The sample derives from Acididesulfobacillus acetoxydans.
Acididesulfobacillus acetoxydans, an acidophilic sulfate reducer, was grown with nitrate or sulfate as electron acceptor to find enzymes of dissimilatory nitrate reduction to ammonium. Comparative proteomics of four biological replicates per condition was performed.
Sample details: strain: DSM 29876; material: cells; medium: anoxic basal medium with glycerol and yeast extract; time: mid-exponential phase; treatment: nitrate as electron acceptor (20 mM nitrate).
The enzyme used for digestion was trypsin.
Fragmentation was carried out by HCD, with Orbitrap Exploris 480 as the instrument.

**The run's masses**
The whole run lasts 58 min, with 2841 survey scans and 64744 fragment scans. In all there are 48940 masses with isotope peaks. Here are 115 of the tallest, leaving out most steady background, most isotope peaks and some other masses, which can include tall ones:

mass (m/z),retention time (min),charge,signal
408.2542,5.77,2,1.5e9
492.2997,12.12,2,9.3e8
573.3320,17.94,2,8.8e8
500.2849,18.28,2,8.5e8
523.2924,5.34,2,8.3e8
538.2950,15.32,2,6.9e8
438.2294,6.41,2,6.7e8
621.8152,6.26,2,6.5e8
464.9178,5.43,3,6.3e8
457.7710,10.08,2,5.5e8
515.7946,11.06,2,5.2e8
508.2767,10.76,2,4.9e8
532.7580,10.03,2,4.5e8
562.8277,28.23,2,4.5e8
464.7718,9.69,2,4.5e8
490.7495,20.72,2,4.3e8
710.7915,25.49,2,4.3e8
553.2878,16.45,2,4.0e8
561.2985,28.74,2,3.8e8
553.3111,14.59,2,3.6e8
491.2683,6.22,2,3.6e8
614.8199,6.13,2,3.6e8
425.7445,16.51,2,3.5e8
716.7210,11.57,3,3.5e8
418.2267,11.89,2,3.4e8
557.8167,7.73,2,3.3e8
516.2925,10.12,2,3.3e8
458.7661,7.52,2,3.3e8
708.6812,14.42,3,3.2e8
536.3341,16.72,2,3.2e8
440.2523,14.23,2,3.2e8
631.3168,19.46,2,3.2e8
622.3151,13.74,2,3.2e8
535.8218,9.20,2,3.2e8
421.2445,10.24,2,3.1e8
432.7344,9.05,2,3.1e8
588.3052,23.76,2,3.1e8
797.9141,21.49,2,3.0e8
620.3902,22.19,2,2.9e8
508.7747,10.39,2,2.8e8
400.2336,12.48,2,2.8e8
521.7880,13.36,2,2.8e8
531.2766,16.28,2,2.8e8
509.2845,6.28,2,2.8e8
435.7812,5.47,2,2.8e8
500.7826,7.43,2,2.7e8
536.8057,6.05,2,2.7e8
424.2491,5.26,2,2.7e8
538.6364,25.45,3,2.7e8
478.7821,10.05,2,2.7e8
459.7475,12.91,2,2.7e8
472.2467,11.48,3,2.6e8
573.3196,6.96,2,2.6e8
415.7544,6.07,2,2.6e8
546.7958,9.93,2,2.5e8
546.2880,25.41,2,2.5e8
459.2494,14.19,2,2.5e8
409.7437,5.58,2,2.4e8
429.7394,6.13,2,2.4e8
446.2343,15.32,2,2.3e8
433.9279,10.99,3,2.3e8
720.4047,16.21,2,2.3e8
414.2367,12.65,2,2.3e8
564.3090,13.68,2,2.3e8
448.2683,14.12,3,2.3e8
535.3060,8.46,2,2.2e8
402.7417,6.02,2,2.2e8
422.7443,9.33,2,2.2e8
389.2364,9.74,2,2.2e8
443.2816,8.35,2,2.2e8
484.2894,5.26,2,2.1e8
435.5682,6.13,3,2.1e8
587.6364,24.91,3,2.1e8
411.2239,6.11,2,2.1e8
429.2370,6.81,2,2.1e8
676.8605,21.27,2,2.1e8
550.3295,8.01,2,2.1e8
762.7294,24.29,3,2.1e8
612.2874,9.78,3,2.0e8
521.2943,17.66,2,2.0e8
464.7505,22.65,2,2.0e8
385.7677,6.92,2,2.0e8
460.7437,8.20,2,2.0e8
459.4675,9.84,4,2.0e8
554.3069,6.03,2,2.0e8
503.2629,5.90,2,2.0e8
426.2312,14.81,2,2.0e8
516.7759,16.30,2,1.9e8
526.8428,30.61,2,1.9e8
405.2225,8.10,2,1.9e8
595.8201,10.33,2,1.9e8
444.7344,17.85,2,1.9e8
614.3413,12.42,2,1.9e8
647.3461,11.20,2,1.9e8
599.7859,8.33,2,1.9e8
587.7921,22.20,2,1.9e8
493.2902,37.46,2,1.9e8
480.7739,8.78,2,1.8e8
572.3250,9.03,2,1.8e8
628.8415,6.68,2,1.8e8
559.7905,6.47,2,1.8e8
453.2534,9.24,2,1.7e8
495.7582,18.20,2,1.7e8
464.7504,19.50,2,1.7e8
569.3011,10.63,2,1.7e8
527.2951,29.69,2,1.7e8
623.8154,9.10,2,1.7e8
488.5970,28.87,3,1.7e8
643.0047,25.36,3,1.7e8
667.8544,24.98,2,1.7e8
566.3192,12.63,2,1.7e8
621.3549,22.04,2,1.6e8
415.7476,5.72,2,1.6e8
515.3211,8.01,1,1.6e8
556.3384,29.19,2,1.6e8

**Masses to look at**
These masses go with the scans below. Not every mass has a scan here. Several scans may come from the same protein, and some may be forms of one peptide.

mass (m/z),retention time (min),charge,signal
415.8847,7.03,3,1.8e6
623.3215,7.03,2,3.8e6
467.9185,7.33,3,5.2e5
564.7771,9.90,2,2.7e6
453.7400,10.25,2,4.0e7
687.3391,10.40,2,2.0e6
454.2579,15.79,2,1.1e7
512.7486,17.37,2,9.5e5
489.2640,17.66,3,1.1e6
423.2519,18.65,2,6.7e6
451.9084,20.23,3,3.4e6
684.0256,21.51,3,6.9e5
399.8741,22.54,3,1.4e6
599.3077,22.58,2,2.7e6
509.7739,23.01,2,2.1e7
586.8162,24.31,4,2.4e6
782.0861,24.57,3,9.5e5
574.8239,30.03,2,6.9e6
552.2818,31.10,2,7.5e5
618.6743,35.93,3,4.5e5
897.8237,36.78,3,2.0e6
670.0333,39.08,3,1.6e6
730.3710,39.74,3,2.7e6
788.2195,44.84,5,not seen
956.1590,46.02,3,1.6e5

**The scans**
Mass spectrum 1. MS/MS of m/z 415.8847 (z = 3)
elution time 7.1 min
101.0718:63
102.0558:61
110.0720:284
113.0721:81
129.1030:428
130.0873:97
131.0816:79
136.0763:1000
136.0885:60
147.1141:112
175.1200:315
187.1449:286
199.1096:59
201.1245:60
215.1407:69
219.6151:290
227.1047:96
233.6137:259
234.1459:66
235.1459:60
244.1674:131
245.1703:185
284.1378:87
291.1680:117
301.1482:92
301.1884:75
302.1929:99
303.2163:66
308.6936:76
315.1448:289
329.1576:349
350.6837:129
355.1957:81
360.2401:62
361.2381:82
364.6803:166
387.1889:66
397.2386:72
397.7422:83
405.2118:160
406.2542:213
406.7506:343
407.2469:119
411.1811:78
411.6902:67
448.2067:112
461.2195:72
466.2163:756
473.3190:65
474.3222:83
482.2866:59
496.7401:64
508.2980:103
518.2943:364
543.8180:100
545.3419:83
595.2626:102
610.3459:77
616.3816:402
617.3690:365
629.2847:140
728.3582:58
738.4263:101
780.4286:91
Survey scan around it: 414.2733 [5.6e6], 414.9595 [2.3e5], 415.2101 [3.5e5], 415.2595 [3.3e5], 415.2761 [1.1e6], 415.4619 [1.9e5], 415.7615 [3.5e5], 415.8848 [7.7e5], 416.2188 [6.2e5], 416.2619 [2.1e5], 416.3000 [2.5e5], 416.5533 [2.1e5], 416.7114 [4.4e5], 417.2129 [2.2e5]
Peak annotations: 110.0720 Imm-H; 129.1030 y1-H2O; 130.0873 y1-NH3; 136.0763 Imm-Y; 147.1141 y1; 233.6137 b4^2; 234.1459 y2; 291.1680 y3; 315.1448 b5^2; 329.1576 b3; 364.6803 b6^2; 405.2118 y4; 448.2067 b4-H2O; 466.2163 b4; 518.2943 y5; 617.3690 y6; 629.2847 b5; 728.3582 b6; 780.4286 y7
Suggested sequence: RGDHYVLNGSK
Probability correct: 99%
Could also be: nothing close
Source protein: Acyl-CoA dehydrogenase (DEACI_1116, A0A8S0VW80)

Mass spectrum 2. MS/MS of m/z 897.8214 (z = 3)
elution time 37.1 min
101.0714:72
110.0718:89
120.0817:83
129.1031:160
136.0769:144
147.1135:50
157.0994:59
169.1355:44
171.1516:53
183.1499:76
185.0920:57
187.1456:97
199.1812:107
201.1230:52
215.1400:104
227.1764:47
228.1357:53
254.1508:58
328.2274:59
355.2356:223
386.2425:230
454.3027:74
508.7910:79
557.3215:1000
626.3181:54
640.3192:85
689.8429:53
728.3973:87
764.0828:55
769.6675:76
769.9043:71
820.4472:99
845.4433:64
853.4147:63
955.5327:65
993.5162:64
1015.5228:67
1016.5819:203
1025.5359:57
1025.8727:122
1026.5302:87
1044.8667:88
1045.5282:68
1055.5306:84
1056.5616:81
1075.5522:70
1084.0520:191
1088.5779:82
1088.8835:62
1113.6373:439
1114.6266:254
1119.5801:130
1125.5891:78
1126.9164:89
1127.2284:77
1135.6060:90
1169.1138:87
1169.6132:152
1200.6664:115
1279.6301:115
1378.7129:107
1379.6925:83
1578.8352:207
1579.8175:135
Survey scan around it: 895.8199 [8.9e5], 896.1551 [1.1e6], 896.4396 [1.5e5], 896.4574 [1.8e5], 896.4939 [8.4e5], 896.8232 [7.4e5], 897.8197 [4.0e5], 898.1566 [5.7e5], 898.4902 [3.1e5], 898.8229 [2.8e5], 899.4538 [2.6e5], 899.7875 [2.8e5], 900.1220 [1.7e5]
Peak annotations: 101.0714 Imm-Q; 110.0718 Imm-H; 129.1031 y1-H2O; 147.1135 y1; 201.1230 y2-NH3; 355.2356 b4; 454.3027 b5; 1026.5302 y21^2; 1075.5522 y22-NH3^2; 1084.0520 y22^2; 1119.5801 y23^2; 1169.1138 y24^2; 1169.6132 y24^2 iso1
Suggested sequence: GLLAVADGMGGHLAGEVAARMALAQLAK
Probability correct: 60%
Could also be: nothing close
Source protein: Phosphoprotein phosphatase (DEACI_0836, A0A8S0Y458), if the peptide is right

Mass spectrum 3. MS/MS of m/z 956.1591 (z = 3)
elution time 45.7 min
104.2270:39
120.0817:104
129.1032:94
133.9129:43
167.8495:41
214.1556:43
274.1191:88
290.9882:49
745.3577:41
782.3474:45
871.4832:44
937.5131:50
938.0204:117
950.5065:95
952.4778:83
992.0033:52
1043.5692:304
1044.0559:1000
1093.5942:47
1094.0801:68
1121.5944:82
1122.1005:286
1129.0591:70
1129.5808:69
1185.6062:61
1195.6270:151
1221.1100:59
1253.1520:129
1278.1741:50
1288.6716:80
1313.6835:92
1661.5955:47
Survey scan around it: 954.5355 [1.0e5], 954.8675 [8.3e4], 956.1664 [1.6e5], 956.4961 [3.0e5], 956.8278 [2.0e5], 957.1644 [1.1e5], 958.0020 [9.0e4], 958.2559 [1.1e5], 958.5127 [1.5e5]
Peak annotations: none
Suggested sequence: no peptide assigned

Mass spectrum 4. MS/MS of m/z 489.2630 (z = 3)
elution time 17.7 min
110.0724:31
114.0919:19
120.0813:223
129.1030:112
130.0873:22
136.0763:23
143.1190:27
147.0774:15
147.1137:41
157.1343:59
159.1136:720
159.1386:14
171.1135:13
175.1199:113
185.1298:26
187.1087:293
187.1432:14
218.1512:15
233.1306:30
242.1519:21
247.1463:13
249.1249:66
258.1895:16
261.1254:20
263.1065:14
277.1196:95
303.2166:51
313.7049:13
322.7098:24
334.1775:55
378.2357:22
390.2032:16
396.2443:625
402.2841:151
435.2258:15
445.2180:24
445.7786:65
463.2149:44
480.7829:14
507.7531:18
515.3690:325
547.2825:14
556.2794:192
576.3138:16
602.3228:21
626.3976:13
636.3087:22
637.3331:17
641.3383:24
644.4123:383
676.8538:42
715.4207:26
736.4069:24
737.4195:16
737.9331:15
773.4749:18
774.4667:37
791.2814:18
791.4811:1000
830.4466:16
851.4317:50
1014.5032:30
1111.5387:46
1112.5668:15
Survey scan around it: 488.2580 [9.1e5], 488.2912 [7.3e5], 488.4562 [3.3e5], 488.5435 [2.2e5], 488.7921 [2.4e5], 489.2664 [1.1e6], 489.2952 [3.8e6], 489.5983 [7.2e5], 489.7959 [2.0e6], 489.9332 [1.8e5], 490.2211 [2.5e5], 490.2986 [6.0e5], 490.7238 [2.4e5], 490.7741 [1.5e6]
Peak annotations: 129.1030 y1-H2O; 130.0873 y1-NH3; 136.0763 Imm-Y; 147.1137 y1; 157.1343 a2; 185.1298 b2; 218.1512 y2; 242.1519 b3; 507.7531 y9^2; 556.2794 y10^2; 636.3087 y6; 641.3383 y12^2; 676.8538 y13^2; 851.4317 y8; 1014.5032 y9; 1111.5387 y10
Suggested sequence: LAGLPYSKEASMAK
Probability correct: 90%
Could also be: nothing close
Source protein: Acyl-CoA dehydrogenase (DEACI_1116, A0A8S0VW80)
Probably co-isolated: SVFEIVKR, charge 2, m/z 489.30; its peaks: 175.1199 y1; 187.1087 b2; 303.2166 y2; 334.1775 b3; 402.2841 y3; 515.3690 y4; 644.4123 y5; 791.4811 y6

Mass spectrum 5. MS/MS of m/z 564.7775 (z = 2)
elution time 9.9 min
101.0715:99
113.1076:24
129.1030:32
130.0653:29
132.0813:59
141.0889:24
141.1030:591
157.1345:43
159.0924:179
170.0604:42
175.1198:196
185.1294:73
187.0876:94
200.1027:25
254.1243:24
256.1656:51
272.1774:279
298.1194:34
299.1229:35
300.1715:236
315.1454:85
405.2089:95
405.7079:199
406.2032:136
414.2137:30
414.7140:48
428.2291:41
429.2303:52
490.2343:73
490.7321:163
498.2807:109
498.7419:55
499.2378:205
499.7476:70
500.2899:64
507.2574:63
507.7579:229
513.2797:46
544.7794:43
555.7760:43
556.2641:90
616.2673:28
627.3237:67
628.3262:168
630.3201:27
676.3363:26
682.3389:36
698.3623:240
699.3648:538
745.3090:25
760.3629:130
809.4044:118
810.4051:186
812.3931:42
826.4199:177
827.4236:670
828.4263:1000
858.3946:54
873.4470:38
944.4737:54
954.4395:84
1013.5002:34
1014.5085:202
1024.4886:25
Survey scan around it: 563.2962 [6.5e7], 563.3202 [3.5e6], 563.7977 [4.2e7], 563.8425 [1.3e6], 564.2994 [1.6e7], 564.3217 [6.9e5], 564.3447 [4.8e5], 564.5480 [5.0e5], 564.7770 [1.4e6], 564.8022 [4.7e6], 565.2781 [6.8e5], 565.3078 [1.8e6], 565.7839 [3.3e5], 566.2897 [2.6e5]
Peak annotations: 175.1198 y1; 254.1243 b2-NH3; 498.7419 y7-H2O^2; 499.2378 y7-NH3^2; 507.7579 y7^2; 513.2797 b4; 555.7760 p-H2O^2; 556.2641 p-NH3^2; 616.2673 y4; 676.3363 b5; 745.3090 y5; 858.3946 y6; 954.4395 b7; 1014.5085 y7
Suggested sequence: NRIEYYDR
Probability correct: 99%
Could also be: nothing close
Source protein: Fic/DOC family (DEACI_0093, A0A8S0WVB5)
Probably co-isolated: IWQAESHVR, charge 2, m/z 563.30; its peaks: 300.1715 b2; 428.2291 b3; 498.2807 y4; 627.3237 y5; 698.3623 y6; 826.4199 y7

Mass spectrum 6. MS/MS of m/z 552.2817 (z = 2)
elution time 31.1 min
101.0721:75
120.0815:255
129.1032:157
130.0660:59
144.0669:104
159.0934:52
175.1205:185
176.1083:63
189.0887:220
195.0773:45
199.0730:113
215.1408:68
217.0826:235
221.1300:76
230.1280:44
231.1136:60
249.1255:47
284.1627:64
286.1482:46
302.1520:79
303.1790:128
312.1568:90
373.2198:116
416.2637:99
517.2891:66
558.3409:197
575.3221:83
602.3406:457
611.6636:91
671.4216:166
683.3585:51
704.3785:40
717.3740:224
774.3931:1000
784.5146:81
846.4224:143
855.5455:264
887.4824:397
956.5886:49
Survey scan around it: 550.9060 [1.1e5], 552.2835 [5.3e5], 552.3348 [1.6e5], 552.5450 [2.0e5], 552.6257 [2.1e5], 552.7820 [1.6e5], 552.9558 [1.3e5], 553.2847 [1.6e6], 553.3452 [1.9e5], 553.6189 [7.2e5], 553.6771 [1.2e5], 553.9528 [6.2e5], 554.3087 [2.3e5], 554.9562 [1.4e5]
Peak annotations: 101.0721 Imm-Q; 159.0934 Imm-W; 175.1205 y1; 189.0887 a2; 199.0730 b2-H2O; 215.1408 internal TL; 217.0826 b2; 286.1482 y2-NH3; 303.1790 y2; 312.1568 b3-H2O; 416.2637 y3; 602.3406 y4; 717.3740 y5; 774.3931 y6; 887.4824 y7
Suggested sequence: DTLGDWLQR
Probability correct: 99%
Could also be: nothing close
Source protein: Phosphoprotein phosphatase (DEACI_0836, A0A8S0Y458)
Probably co-isolated: FTALLNGVLR, charge 2, m/z 552.33; its peaks: 249.1255 b2; 558.3409 y5; 671.4216 y6; 855.5455 y8; 956.5886 y9

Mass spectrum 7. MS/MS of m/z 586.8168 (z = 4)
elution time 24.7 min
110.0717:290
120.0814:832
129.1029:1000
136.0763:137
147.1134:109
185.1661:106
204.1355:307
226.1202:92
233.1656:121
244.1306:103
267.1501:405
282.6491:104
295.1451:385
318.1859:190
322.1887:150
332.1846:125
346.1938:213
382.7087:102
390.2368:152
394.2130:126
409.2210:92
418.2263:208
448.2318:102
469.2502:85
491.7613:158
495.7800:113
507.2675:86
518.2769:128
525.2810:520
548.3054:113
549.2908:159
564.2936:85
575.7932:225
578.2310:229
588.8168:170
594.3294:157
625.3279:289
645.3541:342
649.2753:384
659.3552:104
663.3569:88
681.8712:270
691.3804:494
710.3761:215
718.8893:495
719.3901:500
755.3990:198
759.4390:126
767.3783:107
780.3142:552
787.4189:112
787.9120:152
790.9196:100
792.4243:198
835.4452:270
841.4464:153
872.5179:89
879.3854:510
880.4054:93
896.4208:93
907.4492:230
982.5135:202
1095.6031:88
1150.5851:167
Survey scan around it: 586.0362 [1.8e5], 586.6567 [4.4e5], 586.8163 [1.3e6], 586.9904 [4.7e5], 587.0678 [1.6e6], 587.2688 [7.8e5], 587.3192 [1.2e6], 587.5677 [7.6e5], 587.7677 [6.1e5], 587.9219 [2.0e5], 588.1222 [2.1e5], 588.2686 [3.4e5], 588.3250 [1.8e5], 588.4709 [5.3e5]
Peak annotations: 110.0717 Imm-H; 120.0814 Imm-F; 129.1029 y1-H2O; 147.1134 y1; 204.1355 y2; 244.1306 internal DK; 282.6491 b6^2; 332.1846 b7^2; 346.1938 y7^2; 382.7087 b8^2; 390.2368 y4; 409.2210 b9-H2O^2; 418.2263 b9^2; 491.7613 b10^2; 507.2675 b5; 518.2769 y10^2; 548.3054 b11^2; 564.2936 b6; 575.7932 y11^2; 594.3294 y6; 625.3279 y12^2; 645.3541 b7-H2O; 663.3569 b7; 681.8712 y13^2; 691.3804 y7; 710.3761 y21^3; 719.3901 b14^2; 755.3990 y14^2; 790.9196 y15^2; 792.4243 y8; 835.4452 b9; 841.4464 y16^2; 907.4492 y9; 982.5135 b10; 1095.6031 b11; 1150.5851 y11
Suggested sequence: SKGPHGVTAFLVDKDTPGFSVGK
Probability correct: 99%
Could also be: nothing close
Source protein: Acyl-CoA dehydrogenase (DEACI_1116, A0A8S0VW80)

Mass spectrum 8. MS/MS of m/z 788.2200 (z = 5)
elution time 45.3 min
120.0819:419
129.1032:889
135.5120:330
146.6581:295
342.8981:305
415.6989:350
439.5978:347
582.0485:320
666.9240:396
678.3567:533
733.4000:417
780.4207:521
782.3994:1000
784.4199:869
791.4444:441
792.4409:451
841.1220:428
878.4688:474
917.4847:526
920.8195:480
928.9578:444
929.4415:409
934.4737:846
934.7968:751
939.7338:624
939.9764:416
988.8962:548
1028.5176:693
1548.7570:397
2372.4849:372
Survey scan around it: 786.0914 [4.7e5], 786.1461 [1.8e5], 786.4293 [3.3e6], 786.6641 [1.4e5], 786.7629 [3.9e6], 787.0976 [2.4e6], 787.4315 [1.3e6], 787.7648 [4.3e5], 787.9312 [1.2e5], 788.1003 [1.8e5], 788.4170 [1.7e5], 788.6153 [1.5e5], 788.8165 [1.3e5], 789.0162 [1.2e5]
Peak annotations: none
Suggested sequence: no peptide assigned

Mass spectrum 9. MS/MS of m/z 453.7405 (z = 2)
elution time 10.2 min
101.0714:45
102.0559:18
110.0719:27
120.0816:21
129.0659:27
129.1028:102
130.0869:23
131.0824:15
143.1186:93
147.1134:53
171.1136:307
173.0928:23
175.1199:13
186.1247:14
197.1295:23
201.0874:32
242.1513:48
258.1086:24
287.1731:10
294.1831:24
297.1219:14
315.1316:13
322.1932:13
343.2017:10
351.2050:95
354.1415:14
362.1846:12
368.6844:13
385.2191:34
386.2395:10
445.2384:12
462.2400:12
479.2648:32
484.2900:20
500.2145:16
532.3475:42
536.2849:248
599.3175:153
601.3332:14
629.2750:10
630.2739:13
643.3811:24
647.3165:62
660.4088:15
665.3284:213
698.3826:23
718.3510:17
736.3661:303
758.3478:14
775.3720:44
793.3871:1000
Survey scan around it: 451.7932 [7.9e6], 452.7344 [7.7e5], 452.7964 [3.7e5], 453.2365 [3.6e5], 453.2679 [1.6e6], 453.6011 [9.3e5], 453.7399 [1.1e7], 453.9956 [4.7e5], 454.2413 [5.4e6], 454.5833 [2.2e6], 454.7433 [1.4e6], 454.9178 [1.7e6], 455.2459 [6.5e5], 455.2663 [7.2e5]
Peak annotations: 101.0714 Imm-Q; 102.0559 Imm-E; 120.0816 Imm-F; 129.0659 internal GA; 129.1028 y1-H2O; 130.0869 y1-NH3; 143.1186 a2; 147.1134 y1; 171.1136 b2; 173.0928 internal AE-CO; 201.0874 internal AE; 242.1513 b3; 258.1086 internal GAE; 294.1831 y2; 297.1219 internal EGQ-H2O; 315.1316 internal EGQ; 351.2050 y3; 368.6844 y7^2; 462.2400 y4-NH3; 479.2648 y4; 536.2849 y5; 647.3165 y6-H2O; 665.3284 y6; 718.3510 y7-H2O; 736.3661 y7; 775.3720 y8-H2O; 793.3871 y8
Suggested sequence: LGAEGQGFK
Probability correct: 99%
Could also be: nothing close
Source protein: Acyl-CoA dehydrogenase (DEACI_1116, A0A8S0VW80)
Probably co-isolated: RIDVDVQTGKVK, charge 3, m/z 453.27; its peaks: 385.2191 b3; 484.2900 b4; 532.3475 y5; 599.3175 b5; 660.4088 y6; 698.3826 b6

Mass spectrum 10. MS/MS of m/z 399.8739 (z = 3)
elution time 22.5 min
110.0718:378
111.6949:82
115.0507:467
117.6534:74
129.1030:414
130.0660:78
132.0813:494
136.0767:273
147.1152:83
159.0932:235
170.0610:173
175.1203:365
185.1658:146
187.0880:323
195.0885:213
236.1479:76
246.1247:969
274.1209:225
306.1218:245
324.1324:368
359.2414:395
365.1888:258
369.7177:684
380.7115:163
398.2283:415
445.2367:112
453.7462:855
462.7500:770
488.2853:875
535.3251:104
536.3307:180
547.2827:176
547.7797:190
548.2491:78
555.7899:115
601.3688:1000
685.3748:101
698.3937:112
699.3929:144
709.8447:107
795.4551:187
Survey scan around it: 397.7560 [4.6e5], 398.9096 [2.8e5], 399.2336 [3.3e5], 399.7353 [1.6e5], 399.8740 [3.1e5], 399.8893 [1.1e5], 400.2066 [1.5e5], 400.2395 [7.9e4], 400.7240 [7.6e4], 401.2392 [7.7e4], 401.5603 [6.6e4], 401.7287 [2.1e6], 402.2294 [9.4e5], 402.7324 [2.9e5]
Peak annotations: 110.0718 Imm-H; 159.0932 Imm-W; 175.1203 y1; 195.0885 internal GH; 246.1247 a2; 274.1209 b2; 306.1218 internal EGH-H2O; 324.1324 internal EGH; 359.2414 y3; 369.7177 y6^2; 398.2283 y7^2; 453.7462 y8-H2O^2; 462.7500 y8^2; 488.2853 y4; 555.7899 y9^2; 601.3688 y5; 795.4551 y7
Suggested sequence: SWEGHLEALR
Probability correct: 99%
Could also be: nothing close
Source protein: Phosphoprotein phosphatase (DEACI_0836, A0A8S0Y458)

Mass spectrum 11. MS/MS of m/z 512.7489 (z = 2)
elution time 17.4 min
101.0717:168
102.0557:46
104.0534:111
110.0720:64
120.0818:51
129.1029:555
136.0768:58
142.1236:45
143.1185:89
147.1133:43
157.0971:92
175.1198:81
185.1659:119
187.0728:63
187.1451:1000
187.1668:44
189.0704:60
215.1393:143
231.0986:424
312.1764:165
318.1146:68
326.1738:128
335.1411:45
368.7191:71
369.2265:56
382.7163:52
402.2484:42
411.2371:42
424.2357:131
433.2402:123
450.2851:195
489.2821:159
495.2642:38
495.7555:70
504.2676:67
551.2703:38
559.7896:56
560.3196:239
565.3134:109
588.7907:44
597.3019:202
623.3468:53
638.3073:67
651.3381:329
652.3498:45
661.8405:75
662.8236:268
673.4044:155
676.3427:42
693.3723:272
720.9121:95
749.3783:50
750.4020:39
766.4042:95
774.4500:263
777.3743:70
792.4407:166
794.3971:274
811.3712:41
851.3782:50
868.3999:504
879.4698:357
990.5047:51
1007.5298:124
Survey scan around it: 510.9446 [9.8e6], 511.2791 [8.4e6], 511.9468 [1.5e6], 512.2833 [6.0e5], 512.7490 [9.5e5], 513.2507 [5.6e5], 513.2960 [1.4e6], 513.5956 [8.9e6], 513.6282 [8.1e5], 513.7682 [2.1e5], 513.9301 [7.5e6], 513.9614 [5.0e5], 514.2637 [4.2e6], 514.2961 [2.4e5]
Peak annotations: 120.0818 Imm-F; 129.1029 a2; 136.0768 Imm-Y; 157.0971 b2; 231.0986 y2; 766.4042 a7; 777.3743 b7-NH3; 794.3971 b7; 811.3712 y6; 851.3782 y7-NH3; 868.3999 y7
Suggested sequence: GVGYRFNPD
Probability correct: 90%
Could also be: nothing close
Source protein: Stage 0 sporulation protein A homolog (DEACI_1649, A0A8S0XBA9)
Probably co-isolated: TIMGEQSVQDFRK, charge 3, m/z 513.60; its peaks: 147.1133 y1; 215.1393 b2; 450.2851 y3; 565.3134 y4; 693.3723 y5; 792.4407 y6; 879.4698 y7; 1007.5298 y8

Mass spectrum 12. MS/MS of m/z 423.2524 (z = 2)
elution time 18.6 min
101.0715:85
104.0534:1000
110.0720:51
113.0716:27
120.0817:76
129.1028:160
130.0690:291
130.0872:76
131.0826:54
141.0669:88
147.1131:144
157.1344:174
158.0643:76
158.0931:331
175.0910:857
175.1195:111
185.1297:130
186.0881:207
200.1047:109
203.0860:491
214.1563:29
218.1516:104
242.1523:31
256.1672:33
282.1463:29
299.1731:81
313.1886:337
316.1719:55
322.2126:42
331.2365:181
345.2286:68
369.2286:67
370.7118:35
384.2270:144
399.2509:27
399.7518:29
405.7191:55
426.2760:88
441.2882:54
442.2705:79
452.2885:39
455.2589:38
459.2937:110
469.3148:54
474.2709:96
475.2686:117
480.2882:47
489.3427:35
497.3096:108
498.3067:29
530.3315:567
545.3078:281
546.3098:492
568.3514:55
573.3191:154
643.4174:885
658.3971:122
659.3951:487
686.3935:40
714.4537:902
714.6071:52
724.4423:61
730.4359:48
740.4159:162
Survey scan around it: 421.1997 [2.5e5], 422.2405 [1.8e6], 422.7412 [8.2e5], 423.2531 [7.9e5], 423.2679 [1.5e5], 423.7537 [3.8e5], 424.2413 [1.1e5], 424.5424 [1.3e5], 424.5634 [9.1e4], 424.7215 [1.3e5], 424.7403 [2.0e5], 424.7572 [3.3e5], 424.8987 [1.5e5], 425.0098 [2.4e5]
Peak annotations: 101.0715 Imm-Q; 104.0534 Imm-M; 129.1028 y1-H2O; 130.0872 y1-NH3; 147.1131 y1; 157.1344 internal AL-CO; 175.0910 a2; 185.1297 internal AL; 200.1047 internal AQ; 203.0860 b2; 214.1563 internal QL-CO; 218.1516 y2; 242.1523 internal QL; 256.1672 internal ALA; 313.1886 internal LAQ; 316.1719 b3; 322.2126 y6^2; 331.2365 y3; 384.2270 internal ALAQ; 426.2760 internal LAQL; 442.2705 y4-NH3; 459.2937 y4; 530.3315 y5; 643.4174 y6; 714.4537 y7
Suggested sequence: MALAQLAK
Probability correct: 99%
Could also be: nothing close
Source protein: Phosphoprotein phosphatase (DEACI_0836, A0A8S0Y458)

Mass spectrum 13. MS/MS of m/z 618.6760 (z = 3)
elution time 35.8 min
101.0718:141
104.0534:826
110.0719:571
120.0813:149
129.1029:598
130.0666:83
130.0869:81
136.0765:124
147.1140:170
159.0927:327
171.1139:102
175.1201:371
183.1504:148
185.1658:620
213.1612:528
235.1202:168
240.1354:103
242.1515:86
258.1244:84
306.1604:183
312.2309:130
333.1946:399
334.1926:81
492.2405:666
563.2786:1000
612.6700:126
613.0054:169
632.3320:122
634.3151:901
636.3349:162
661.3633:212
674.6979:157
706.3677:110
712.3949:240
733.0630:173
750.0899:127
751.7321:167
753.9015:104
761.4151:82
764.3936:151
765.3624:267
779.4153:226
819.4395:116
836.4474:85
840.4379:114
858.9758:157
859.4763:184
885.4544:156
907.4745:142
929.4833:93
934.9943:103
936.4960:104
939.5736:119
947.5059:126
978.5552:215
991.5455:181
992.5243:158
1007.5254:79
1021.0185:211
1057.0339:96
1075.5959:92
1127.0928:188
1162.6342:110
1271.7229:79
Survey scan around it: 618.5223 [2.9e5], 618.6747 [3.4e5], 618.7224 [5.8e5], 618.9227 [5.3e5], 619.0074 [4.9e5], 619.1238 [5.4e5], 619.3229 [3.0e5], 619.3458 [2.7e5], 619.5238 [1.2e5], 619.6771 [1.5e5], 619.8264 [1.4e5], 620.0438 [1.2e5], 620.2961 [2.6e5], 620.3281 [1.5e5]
Peak annotations: 101.0718 Imm-Q; 110.0719 Imm-H; 120.0813 Imm-F; 129.1029 y1-H2O; 130.0869 y1-NH3; 147.1140 y1; 159.0927 Imm-W; 235.1202 b2; 242.1515 internal AGI; 333.1946 y2; 612.6700 p-H2O^3; 613.0054 p-NH3^3; 753.9015 y13^2; 761.4151 b14^2; 779.4153 y6; 819.4395 b8; 858.9758 y15^2; 859.4763 y15^2 iso1; 929.4833 b9-H2O; 947.5059 b9; 1075.5959 b10
Suggested sequence: HPLTEAGIQKFLADWK
Probability correct: 99%
Could also be: nothing close
Source protein: Probable transaldolase (tal, A0A8S0X336)
Probably co-isolated: IVVAYDKTGKPITTHDLEVDGAMAAWMR, charge 5, m/z 618.52; its peaks: 175.1201 y1; 213.1612 b2; 306.1604 y2; 312.2309 b3; 492.2405 y3; 563.2786 y4; 634.3151 y5; 661.3633 b6; 765.3624 y6

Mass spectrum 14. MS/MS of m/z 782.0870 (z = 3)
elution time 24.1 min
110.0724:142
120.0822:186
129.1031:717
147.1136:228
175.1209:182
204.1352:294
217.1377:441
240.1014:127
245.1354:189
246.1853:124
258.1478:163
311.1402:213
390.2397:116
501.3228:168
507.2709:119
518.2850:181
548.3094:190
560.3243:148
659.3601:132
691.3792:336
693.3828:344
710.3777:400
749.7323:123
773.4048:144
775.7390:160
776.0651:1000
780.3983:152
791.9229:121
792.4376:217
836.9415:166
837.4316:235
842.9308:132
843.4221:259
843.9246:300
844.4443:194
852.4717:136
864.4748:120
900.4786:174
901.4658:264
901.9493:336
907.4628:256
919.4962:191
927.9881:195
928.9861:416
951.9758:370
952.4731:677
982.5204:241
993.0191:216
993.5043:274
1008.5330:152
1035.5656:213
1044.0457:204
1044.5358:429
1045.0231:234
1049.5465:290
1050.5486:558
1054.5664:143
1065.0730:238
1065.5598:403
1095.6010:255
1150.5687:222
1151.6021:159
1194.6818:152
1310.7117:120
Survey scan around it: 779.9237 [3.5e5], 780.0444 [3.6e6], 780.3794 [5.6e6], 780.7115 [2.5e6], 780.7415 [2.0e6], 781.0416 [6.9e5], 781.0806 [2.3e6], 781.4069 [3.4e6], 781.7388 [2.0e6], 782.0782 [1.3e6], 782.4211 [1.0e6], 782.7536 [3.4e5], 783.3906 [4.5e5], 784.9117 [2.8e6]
The same neutral mass as scan 7, at another charge. Shared peaks include that scan's y1, y2, y4, y7, y8, y9, y10^2 and y11.
Peak annotations: 110.0724 Imm-H; 120.0822 Imm-F; 129.1031 y1-H2O; 147.1136 y1; 204.1352 y2; 245.1354 b5-H2O^2; 258.1478 internal GVT; 390.2397 y4; 507.2709 b5; 518.2850 y10^2; 548.3094 b11^2; 691.3792 y7; 710.3777 b14-H2O^2; 776.0651 p-H2O^3; 792.4376 y8; 907.4628 y9; 919.4962 y18^2; 982.5204 b10; 1035.5656 y10; 1065.0730 y21^2; 1095.6010 b11; 1150.5687 y11; 1194.6818 b12
Suggested sequence: SKGPHGVTAFLVDKDTPGFSVGK
Probability correct: 99%
Could also be: nothing close
Source protein: Acyl-CoA dehydrogenase (DEACI_1116, A0A8S0VW80)

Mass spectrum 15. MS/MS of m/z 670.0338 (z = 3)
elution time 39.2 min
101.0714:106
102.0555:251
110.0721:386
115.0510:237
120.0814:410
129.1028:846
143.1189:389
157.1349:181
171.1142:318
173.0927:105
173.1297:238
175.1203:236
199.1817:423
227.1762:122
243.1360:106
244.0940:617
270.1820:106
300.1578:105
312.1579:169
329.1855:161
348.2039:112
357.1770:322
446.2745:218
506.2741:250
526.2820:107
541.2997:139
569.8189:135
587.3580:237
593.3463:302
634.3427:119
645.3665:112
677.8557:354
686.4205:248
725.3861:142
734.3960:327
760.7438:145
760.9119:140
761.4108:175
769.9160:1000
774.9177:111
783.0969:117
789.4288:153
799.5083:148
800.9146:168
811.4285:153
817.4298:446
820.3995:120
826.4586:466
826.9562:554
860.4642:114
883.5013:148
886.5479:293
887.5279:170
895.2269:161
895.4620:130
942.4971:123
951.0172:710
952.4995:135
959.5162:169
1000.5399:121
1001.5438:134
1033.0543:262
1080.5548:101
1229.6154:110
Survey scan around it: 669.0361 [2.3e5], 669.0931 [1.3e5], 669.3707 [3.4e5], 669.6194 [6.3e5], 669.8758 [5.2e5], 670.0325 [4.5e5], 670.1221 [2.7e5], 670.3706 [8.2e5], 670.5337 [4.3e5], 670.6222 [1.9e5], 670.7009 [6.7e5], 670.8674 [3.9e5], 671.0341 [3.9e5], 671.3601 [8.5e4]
Peak annotations: 102.0555 Imm-E; 110.0721 Imm-H; 115.0510 b2; 175.1203 y1; 244.0940 b3; 270.1820 internal LVG; 300.1578 internal GEL; 329.1855 a4; 357.1770 b4; 541.2997 b6; 569.8189 y10^2; 587.3580 y5; 677.8557 y12^2; 686.4205 y6; 725.3861 y13-H2O^2; 734.3960 y13^2; 760.9119 y14-H2O^2; 761.4108 y14-NH3^2; 769.9160 y14^2; 799.5083 y7; 826.4586 y15^2; 826.9562 y15^2 iso1; 886.5479 y8
Suggested sequence: GGELIALTDDHSLVGELLR
Probability correct: 99%
Could also be: nothing close
Source protein: Phosphoprotein phosphatase (DEACI_0836, A0A8S0Y458)

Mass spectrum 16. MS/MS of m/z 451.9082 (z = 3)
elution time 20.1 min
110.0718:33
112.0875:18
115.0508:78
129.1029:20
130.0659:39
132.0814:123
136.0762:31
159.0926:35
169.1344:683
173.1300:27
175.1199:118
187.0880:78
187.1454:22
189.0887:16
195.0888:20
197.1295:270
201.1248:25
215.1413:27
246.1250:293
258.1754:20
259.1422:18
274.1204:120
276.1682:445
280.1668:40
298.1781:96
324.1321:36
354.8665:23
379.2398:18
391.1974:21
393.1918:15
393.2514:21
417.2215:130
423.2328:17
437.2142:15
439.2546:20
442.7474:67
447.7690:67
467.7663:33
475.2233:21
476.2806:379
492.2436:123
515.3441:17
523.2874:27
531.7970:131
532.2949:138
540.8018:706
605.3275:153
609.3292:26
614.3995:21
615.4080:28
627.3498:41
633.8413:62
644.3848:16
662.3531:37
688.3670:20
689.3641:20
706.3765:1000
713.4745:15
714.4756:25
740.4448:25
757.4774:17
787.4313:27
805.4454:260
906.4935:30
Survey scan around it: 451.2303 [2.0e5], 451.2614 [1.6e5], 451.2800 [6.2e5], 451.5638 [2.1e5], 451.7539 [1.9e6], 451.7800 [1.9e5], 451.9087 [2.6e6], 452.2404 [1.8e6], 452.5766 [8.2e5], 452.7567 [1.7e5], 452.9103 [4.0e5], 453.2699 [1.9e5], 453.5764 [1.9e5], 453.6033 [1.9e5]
Relative to scan 10, the neutral mass is about 156.10 Da heavier. The peaks in common include scan 10's b2 and y1. Shifted by that mass, divided by the ion's charge: that scan's y3 to 515.3441 (y4 here), y4 to 644.3848 (y5 here), y5 to 757.4774 (y6 here), y6^2 to 447.7690 (y7^2 here), y7^2 to 476.2806 (y8^2 here).
Peak annotations: 110.0718 Imm-H; 112.0875 Imm-R-NH3; 159.0926 Imm-W; 175.1199 y1; 246.1250 a2; 258.1754 y4^2; 274.1204 b2; 324.1321 internal EGH; 379.2398 y6^2; 437.2142 internal EGHL; 439.2546 y7-NH3^2; 447.7690 y7^2; 467.7663 y8-NH3^2; 476.2806 y8^2; 515.3441 y4; 531.7970 y9-H2O^2; 532.2949 y9-H2O^2 iso1; 540.8018 y9^2; 633.8413 y10^2; 644.3848 y5; 740.4448 y6-NH3; 757.4774 y6
Suggested sequence: SWEGHLEALRR
Probability correct: 99%
Could also be: nothing close
Source protein: Phosphoprotein phosphatase (DEACI_0836, A0A8S0Y458)

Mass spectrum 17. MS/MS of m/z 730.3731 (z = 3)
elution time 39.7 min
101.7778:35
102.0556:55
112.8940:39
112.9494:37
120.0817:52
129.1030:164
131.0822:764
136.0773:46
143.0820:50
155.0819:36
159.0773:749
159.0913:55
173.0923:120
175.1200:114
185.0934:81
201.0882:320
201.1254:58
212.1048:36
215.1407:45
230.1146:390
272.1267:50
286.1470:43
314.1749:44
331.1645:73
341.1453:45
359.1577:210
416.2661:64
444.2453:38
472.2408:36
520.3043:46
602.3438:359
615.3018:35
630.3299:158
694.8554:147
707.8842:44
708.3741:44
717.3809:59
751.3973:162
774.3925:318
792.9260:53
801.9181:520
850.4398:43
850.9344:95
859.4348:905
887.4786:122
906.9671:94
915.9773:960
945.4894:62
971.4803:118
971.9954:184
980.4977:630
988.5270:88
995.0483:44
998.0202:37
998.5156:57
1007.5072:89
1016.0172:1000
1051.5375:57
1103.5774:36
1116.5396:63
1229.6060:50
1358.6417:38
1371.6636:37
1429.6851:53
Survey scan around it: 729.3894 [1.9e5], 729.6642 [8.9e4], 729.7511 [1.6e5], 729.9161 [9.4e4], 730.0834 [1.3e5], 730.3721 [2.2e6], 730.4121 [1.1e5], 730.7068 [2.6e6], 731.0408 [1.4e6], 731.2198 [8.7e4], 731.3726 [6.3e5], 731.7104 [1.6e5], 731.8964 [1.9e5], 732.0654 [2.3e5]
Compared with scan 6, the neutral mass is about 1085.55 Da heavier. Recurring here: scan 6's y1, y3, y4, y5, y6 and y7.
Peak annotations: 102.0556 Imm-E; 131.0822 a2; 143.0820 internal AA; 159.0773 b2; 159.0913 Imm-W; 173.0923 internal AE-CO; 175.1200 y1; 201.0882 internal AE; 212.1048 b3-H2O; 215.1407 internal TL; 230.1146 b3; 272.1267 internal AAE; 314.1749 internal AEL; 331.1645 a4; 341.1453 b4-H2O; 359.1577 b4; 416.2661 y3; 444.2453 y7^2; 472.2408 b5; 602.3438 y4; 630.3299 y10^2; 694.8554 y11^2; 717.3809 y5; 751.3973 y12^2; 774.3925 y6; 801.9181 y13^2; 859.4348 y14^2; 887.4786 y7; 906.9671 y15-H2O^2; 915.9773 y15^2; 971.9954 y16-NH3^2; 980.4977 y16^2; 988.5270 y8; 1007.5072 y17-NH3^2; 1016.0172 y17^2; 1051.5375 y18^2; 1371.6636 y11-NH3
Suggested sequence: SAAELDTLERDTLGDWLQR
Probability correct: 99%
Could also be: nothing close
Source protein: Phosphoprotein phosphatase (DEACI_0836, A0A8S0Y458)

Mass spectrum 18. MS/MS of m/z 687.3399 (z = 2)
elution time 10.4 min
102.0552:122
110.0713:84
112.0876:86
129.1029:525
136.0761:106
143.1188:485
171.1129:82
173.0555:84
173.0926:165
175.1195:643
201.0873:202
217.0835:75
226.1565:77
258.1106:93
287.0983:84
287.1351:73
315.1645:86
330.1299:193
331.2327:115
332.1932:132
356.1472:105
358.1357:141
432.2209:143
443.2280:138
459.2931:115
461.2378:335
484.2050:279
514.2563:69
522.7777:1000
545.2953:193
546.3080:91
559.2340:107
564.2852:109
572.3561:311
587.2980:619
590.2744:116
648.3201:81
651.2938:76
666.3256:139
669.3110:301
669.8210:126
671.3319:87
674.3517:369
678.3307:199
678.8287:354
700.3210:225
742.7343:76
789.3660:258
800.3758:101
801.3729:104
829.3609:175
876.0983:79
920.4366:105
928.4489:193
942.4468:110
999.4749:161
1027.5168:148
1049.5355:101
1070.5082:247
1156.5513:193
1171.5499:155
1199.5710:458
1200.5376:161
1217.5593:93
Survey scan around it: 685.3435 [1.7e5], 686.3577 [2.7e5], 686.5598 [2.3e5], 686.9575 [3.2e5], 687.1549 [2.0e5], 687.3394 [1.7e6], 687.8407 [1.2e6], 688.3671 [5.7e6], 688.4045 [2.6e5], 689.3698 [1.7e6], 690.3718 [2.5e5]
Peak annotations: 102.0552 Imm-E; 112.0876 Imm-R-NH3; 143.1188 internal LG-CO; 171.1129 internal LG; 173.0926 a2; 175.1195 y1; 201.0873 b2; 258.1106 internal GAE; 287.1351 y2-NH3; 330.1299 b3; 432.2209 y4; 514.2563 y9-NH3^2; 522.7777 y9^2; 545.2953 y5; 587.2980 y10^2; 674.3517 y6; 678.3307 p-H2O^2; 678.8287 p-NH3^2; 700.3210 b6; 789.3660 y7; 801.3729 a7; 829.3609 b7; 928.4489 y8-NH3; 942.4468 b8; 999.4749 b9; 1027.5168 y9-NH3; 1070.5082 b10; 1156.5513 y10-NH3; 1199.5710 b11
Suggested sequence: AEEVRDELGAER
Probability correct: 99%
Could also be: nothing close
Source protein: Phosphoprotein phosphatase (DEACI_0836, A0A8S0Y458)

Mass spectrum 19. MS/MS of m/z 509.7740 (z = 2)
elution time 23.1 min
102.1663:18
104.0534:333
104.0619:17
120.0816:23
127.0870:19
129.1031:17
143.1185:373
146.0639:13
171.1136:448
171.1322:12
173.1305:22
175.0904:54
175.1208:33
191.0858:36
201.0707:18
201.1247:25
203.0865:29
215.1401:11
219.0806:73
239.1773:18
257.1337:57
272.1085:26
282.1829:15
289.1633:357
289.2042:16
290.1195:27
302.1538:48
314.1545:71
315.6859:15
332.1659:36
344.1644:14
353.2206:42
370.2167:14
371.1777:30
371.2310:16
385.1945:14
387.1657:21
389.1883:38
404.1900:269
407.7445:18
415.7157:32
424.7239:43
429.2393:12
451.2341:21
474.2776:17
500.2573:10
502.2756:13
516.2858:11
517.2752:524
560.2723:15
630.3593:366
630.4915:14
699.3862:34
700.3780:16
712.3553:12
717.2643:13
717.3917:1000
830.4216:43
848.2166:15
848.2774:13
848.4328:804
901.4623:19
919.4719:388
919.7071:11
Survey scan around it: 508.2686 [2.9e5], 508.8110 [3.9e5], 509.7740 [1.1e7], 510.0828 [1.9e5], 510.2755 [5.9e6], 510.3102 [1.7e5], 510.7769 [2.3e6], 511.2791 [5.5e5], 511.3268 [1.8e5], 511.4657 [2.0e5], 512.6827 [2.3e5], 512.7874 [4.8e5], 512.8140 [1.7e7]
Peak annotations: 104.0534 Imm-M; 143.1185 a2; 171.1136 b2; 173.1305 internal SL-CO; 175.0904 internal AM-CO; 175.1208 y1; 191.0858 internal MS-CO; 201.0707 internal MS-H2O; 201.1247 internal SL; 203.0865 internal AM; 219.0806 internal MS; 272.1085 internal AMS-H2O; 289.1633 y3; 290.1195 internal AMS; 302.1538 b3; 314.1545 internal MSL-H2O; 315.6859 y6^2; 332.1659 internal MSL; 371.1777 b4-H2O; 387.1657 y4-NH3; 389.1883 b4; 404.1900 y4; 415.7157 y8-H2O^2; 424.7239 y8^2; 429.2393 internal SLLD; 451.2341 y9-H2O^2; 474.2776 a5; 502.2756 b5; 517.2752 y5; 630.3593 y6; 699.3862 y7-H2O; 717.3917 y7; 830.4216 y8-H2O; 848.4328 y8; 901.4623 y9-H2O; 919.4719 y9
Suggested sequence: VAMSLLDGGR
Probability correct: 99%
Could also be: nothing close
Source protein: Acyl-CoA dehydrogenase (DEACI_1116, A0A8S0VW80)

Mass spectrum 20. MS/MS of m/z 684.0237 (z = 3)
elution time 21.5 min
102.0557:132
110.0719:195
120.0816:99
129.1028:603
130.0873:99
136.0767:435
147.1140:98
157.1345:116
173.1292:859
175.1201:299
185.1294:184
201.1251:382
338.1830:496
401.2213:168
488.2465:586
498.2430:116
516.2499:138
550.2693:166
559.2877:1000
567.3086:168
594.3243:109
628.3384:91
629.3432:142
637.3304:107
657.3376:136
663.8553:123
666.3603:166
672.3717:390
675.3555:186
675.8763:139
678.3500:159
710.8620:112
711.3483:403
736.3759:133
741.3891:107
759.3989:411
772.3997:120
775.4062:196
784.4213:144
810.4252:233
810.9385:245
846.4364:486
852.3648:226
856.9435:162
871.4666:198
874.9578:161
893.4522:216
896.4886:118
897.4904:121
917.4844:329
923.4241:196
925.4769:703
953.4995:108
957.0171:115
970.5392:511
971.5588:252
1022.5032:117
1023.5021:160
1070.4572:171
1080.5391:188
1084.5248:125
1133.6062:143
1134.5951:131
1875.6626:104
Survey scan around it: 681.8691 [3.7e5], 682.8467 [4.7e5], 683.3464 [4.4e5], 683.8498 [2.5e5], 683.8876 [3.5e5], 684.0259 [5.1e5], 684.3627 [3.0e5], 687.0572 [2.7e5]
Peak annotations: 102.0557 Imm-E; 136.0767 Imm-Y; 157.1345 internal LA-CO; 173.1292 a2; 175.1201 y1; 185.1294 internal LA; 201.1251 b2; 401.2213 y3; 488.2465 y4; 559.2877 y5; 567.3086 b10^2; 637.3304 b12-H2O^2; 672.3717 y6; 678.3500 p-NH3^3; 741.3891 y7-H2O; 759.3989 y7; 772.3997 b7; 810.4252 y15^2; 846.4364 y8; 871.4666 b8; 874.9578 y16^2; 917.4844 y9; 925.4769 y17^2; 953.4995 b9-NH3; 970.5392 b9; 1080.5391 y10; 1133.6062 b10
Suggested sequence: SLTEANRVVYASSLASPER
Probability correct: 99%
Could also be: nothing close
Source protein: Phosphoprotein phosphatase (DEACI_0836, A0A8S0Y458)

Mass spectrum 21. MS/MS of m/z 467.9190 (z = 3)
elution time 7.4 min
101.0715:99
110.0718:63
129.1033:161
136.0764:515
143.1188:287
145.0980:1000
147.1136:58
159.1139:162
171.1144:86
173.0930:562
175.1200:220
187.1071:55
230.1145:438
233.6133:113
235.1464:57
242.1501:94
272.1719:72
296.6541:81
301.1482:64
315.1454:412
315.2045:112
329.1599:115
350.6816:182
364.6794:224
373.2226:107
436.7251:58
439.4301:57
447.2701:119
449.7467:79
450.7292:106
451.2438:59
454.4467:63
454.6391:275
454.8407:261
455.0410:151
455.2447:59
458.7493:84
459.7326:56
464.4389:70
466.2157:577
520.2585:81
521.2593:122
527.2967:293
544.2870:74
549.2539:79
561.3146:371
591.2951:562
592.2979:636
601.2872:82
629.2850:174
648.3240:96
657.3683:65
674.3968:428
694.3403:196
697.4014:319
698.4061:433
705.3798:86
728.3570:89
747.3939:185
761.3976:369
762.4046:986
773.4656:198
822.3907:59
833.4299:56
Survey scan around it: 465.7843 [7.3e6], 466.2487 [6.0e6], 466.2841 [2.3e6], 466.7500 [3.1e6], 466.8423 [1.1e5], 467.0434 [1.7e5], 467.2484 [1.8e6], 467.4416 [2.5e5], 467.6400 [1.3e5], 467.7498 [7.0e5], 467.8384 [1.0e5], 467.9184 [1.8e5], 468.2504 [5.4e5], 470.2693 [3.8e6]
Against scan 1, the neutral mass is about 156.10 Da heavier. Shared peaks include that scan's b3, b4, b4^2, b5, b5^2, b6 and b6^2. Moved by the same mass: scan 1's y3 to 447.2701 (y4 here), y4 to 561.3146 (y5 here), y5 to 674.3968 (y6 here), y6 to 773.4656 (y7 here).
Peak annotations: 110.0718 Imm-H; 136.0764 Imm-Y; 175.1200 y1; 233.6133 b4^2; 315.1454 b5^2; 329.1599 b3; 364.6794 b6^2; 373.2226 y3-NH3; 447.2701 y4; 466.2157 b4; 544.2870 y5-NH3; 561.3146 y5; 601.2872 a5; 629.2850 b5; 657.3683 y6-NH3; 674.3968 y6; 728.3570 b6; 773.4656 y7
Suggested sequence: RGDHYVLNGSKR
Probability correct: 99%
Could also be: nothing close
Source protein: Acyl-CoA dehydrogenase (DEACI_1116, A0A8S0VW80)
Probably co-isolated: TAGIAM(+15.99)TPR, charge 2, m/z 467.25; its peaks: 173.0930 b2; 230.1145 b3; 272.1719 y2; 520.2585 y4; 591.2951 y5; 761.3976 y7

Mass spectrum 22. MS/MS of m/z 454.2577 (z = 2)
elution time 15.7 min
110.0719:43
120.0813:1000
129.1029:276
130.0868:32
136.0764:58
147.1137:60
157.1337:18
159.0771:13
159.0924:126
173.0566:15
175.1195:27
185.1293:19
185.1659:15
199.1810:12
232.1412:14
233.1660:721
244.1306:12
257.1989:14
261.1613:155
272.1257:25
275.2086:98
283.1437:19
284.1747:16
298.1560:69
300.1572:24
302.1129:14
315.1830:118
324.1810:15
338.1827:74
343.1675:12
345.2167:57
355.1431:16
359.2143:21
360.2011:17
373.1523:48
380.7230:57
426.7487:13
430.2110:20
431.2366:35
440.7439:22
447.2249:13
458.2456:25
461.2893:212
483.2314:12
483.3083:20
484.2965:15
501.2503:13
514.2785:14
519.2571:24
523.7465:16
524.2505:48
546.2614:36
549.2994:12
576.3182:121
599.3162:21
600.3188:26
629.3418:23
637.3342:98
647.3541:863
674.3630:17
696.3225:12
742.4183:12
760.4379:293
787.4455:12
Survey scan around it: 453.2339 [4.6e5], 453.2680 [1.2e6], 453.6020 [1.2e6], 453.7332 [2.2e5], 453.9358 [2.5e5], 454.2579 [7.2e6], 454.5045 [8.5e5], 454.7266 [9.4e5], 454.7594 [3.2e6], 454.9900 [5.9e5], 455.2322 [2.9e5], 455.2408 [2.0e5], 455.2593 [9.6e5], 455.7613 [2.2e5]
Peak annotations: 120.0813 Imm-F; 129.1029 y1-H2O; 130.0868 y1-NH3; 147.1137 y1; 157.1337 internal LA-CO; 159.0924 Imm-W; 185.1293 internal LA; 233.1660 a2; 257.1989 y2-H2O; 261.1613 b2; 275.2086 y2; 300.1572 internal LAD; 302.1129 internal DW; 315.1830 internal WK; 324.1810 y5^2; 373.1523 internal ADW; 380.7230 y6^2; 430.2110 internal DWK; 447.2249 b4; 461.2893 y3; 501.2503 internal ADWK; 576.3182 y4; 629.3418 y5-H2O; 647.3541 y5; 760.4379 y6
Suggested sequence: FLADWKK
Probability correct: 99%
Could also be: nothing close
Source protein: Probable transaldolase (tal, A0A8S0X336)
Probably co-isolated: LVRNPHYFLKDAQGR, charge 4, m/z 454.25; its peaks: 175.1195 y1; 232.1412 y2; 360.2011 y3; 431.2366 y4; 483.3083 b4; 674.3630 y6; 787.4455 y7

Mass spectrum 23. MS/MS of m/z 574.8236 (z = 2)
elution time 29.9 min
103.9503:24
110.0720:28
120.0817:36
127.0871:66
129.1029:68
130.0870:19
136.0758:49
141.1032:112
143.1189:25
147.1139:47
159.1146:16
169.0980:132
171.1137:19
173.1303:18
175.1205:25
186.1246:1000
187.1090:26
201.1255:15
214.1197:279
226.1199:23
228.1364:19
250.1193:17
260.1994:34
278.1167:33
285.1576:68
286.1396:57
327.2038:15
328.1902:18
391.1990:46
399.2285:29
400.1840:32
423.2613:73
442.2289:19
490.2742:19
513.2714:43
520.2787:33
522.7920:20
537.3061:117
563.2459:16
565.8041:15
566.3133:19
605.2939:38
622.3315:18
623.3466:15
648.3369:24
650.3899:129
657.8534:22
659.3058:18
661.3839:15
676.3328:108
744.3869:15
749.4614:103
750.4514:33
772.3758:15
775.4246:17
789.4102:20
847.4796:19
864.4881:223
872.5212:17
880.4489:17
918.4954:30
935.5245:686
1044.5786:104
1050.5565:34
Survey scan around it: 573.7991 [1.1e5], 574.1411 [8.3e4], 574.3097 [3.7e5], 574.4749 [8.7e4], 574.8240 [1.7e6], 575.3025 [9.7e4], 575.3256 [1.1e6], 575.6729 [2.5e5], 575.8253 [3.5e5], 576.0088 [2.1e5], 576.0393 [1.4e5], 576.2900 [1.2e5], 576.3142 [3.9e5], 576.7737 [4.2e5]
Peak annotations: 129.1029 y1-H2O; 130.0870 y1-NH3; 136.0758 Imm-Y; 143.1189 internal VA-CO; 147.1139 y1; 171.1137 internal VA; 186.1246 a2; 214.1197 b2; 228.1364 internal IN; 250.1193 internal NY-CO; 260.1994 y2; 278.1167 internal NY; 285.1576 b3; 286.1396 internal VAD; 327.2038 internal VIN; 328.1902 internal DVI; 391.1990 internal INY; 399.2285 internal ADVI; 400.1840 b4; 423.2613 y3; 442.2289 internal DVIN; 520.2787 y4-NH3; 537.3061 y4; 566.3133 p-NH3^2; 650.3899 y5; 749.4614 y6; 864.4881 y7; 918.4954 y8-NH3; 935.5245 y8
Suggested sequence: NVADVINYIK
Probability correct: 99%
Could also be: nothing close
Source protein: Fic/DOC family (DEACI_0093, A0A8S0WVB5)

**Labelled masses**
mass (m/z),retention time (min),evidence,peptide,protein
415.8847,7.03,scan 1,RGDHYVLNGSK,Acyl-CoA dehydrogenase (A0A8S0VW80)
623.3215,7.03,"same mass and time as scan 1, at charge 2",RGDHYVLNGSK,Acyl-CoA dehydrogenase (A0A8S0VW80)
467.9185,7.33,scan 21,RGDHYVLNGSKR,Acyl-CoA dehydrogenase (A0A8S0VW80)
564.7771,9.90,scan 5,NRIEYYDR,Fic/DOC family (A0A8S0WVB5)
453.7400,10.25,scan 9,LGAEGQGFK,Acyl-CoA dehydrogenase (A0A8S0VW80)
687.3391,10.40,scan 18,AEEVRDELGAER,Phosphoprotein phosphatase (A0A8S0Y458)
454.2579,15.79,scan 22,FLADWKK,tal
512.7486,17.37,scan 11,GVGYRFNPD,Stage 0 sporulation protein A homolog (A0A8S0XBA9)
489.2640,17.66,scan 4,LAGLPYSKEASMAK,Acyl-CoA dehydrogenase (A0A8S0VW80)
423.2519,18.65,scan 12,MALAQLAK,Phosphoprotein phosphatase (A0A8S0Y458)
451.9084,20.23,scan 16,SWEGHLEALRR,Phosphoprotein phosphatase (A0A8S0Y458)
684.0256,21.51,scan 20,SLTEANRVVYASSLASPER,Phosphoprotein phosphatase (A0A8S0Y458)
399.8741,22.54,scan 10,SWEGHLEALR,Phosphoprotein phosphatase (A0A8S0Y458)
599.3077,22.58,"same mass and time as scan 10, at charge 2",SWEGHLEALR,Phosphoprotein phosphatase (A0A8S0Y458)
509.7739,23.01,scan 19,VAMSLLDGGR,Acyl-CoA dehydrogenase (A0A8S0VW80)
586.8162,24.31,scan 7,SKGPHGVTAFLVDKDTPGFSVGK,Acyl-CoA dehydrogenase (A0A8S0VW80)
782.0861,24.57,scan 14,SKGPHGVTAFLVDKDTPGFSVGK,Acyl-CoA dehydrogenase (A0A8S0VW80)
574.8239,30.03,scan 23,NVADVINYIK,Fic/DOC family (A0A8S0WVB5)
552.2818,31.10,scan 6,DTLGDWLQR,Phosphoprotein phosphatase (A0A8S0Y458)
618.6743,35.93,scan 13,HPLTEAGIQKFLADWK,tal
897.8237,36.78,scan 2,GLLAVADGMGGHLAGEVAARMALAQLAK (uncertain),"Phosphoprotein phosphatase (A0A8S0Y458), if the peptide is right"
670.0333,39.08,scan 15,GGELIALTDDHSLVGELLR,Phosphoprotein phosphatase (A0A8S0Y458)
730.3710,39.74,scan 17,SAAELDTLERDTLGDWLQR,Phosphoprotein phosphatase (A0A8S0Y458)
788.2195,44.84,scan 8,unknown,-
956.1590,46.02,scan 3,unknown,-

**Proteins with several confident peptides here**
- Scans 1, 4, 7, 9, 14, 19 and 21: 6 peptides of Acyl-CoA dehydrogenase (DEACI_1116, A0A8S0VW80). These scans cover residues 165-176, 196-218, 246-264 and 328-341 of its 400 residues.
- Scans 5 and 23: 2 peptides of Fic/DOC family (DEACI_0093, A0A8S0WVB5). These scans cover residues 102-111 and 250-257 of its 381 residues.
- Scans 6, 10, 12, 15, 16, 17, 18 and 20: 8 peptides of Phosphoprotein phosphatase (DEACI_0836, A0A8S0Y458). These scans cover residues 47-92, 124-142 and 198-220 of its 239 residues. Scan 2 may belong here too.
- Scans 13 and 22: 2 peptides of Probable transaldolase (tal, A0A8S0X336). These scans cover residues 195-211 of its 215 residues.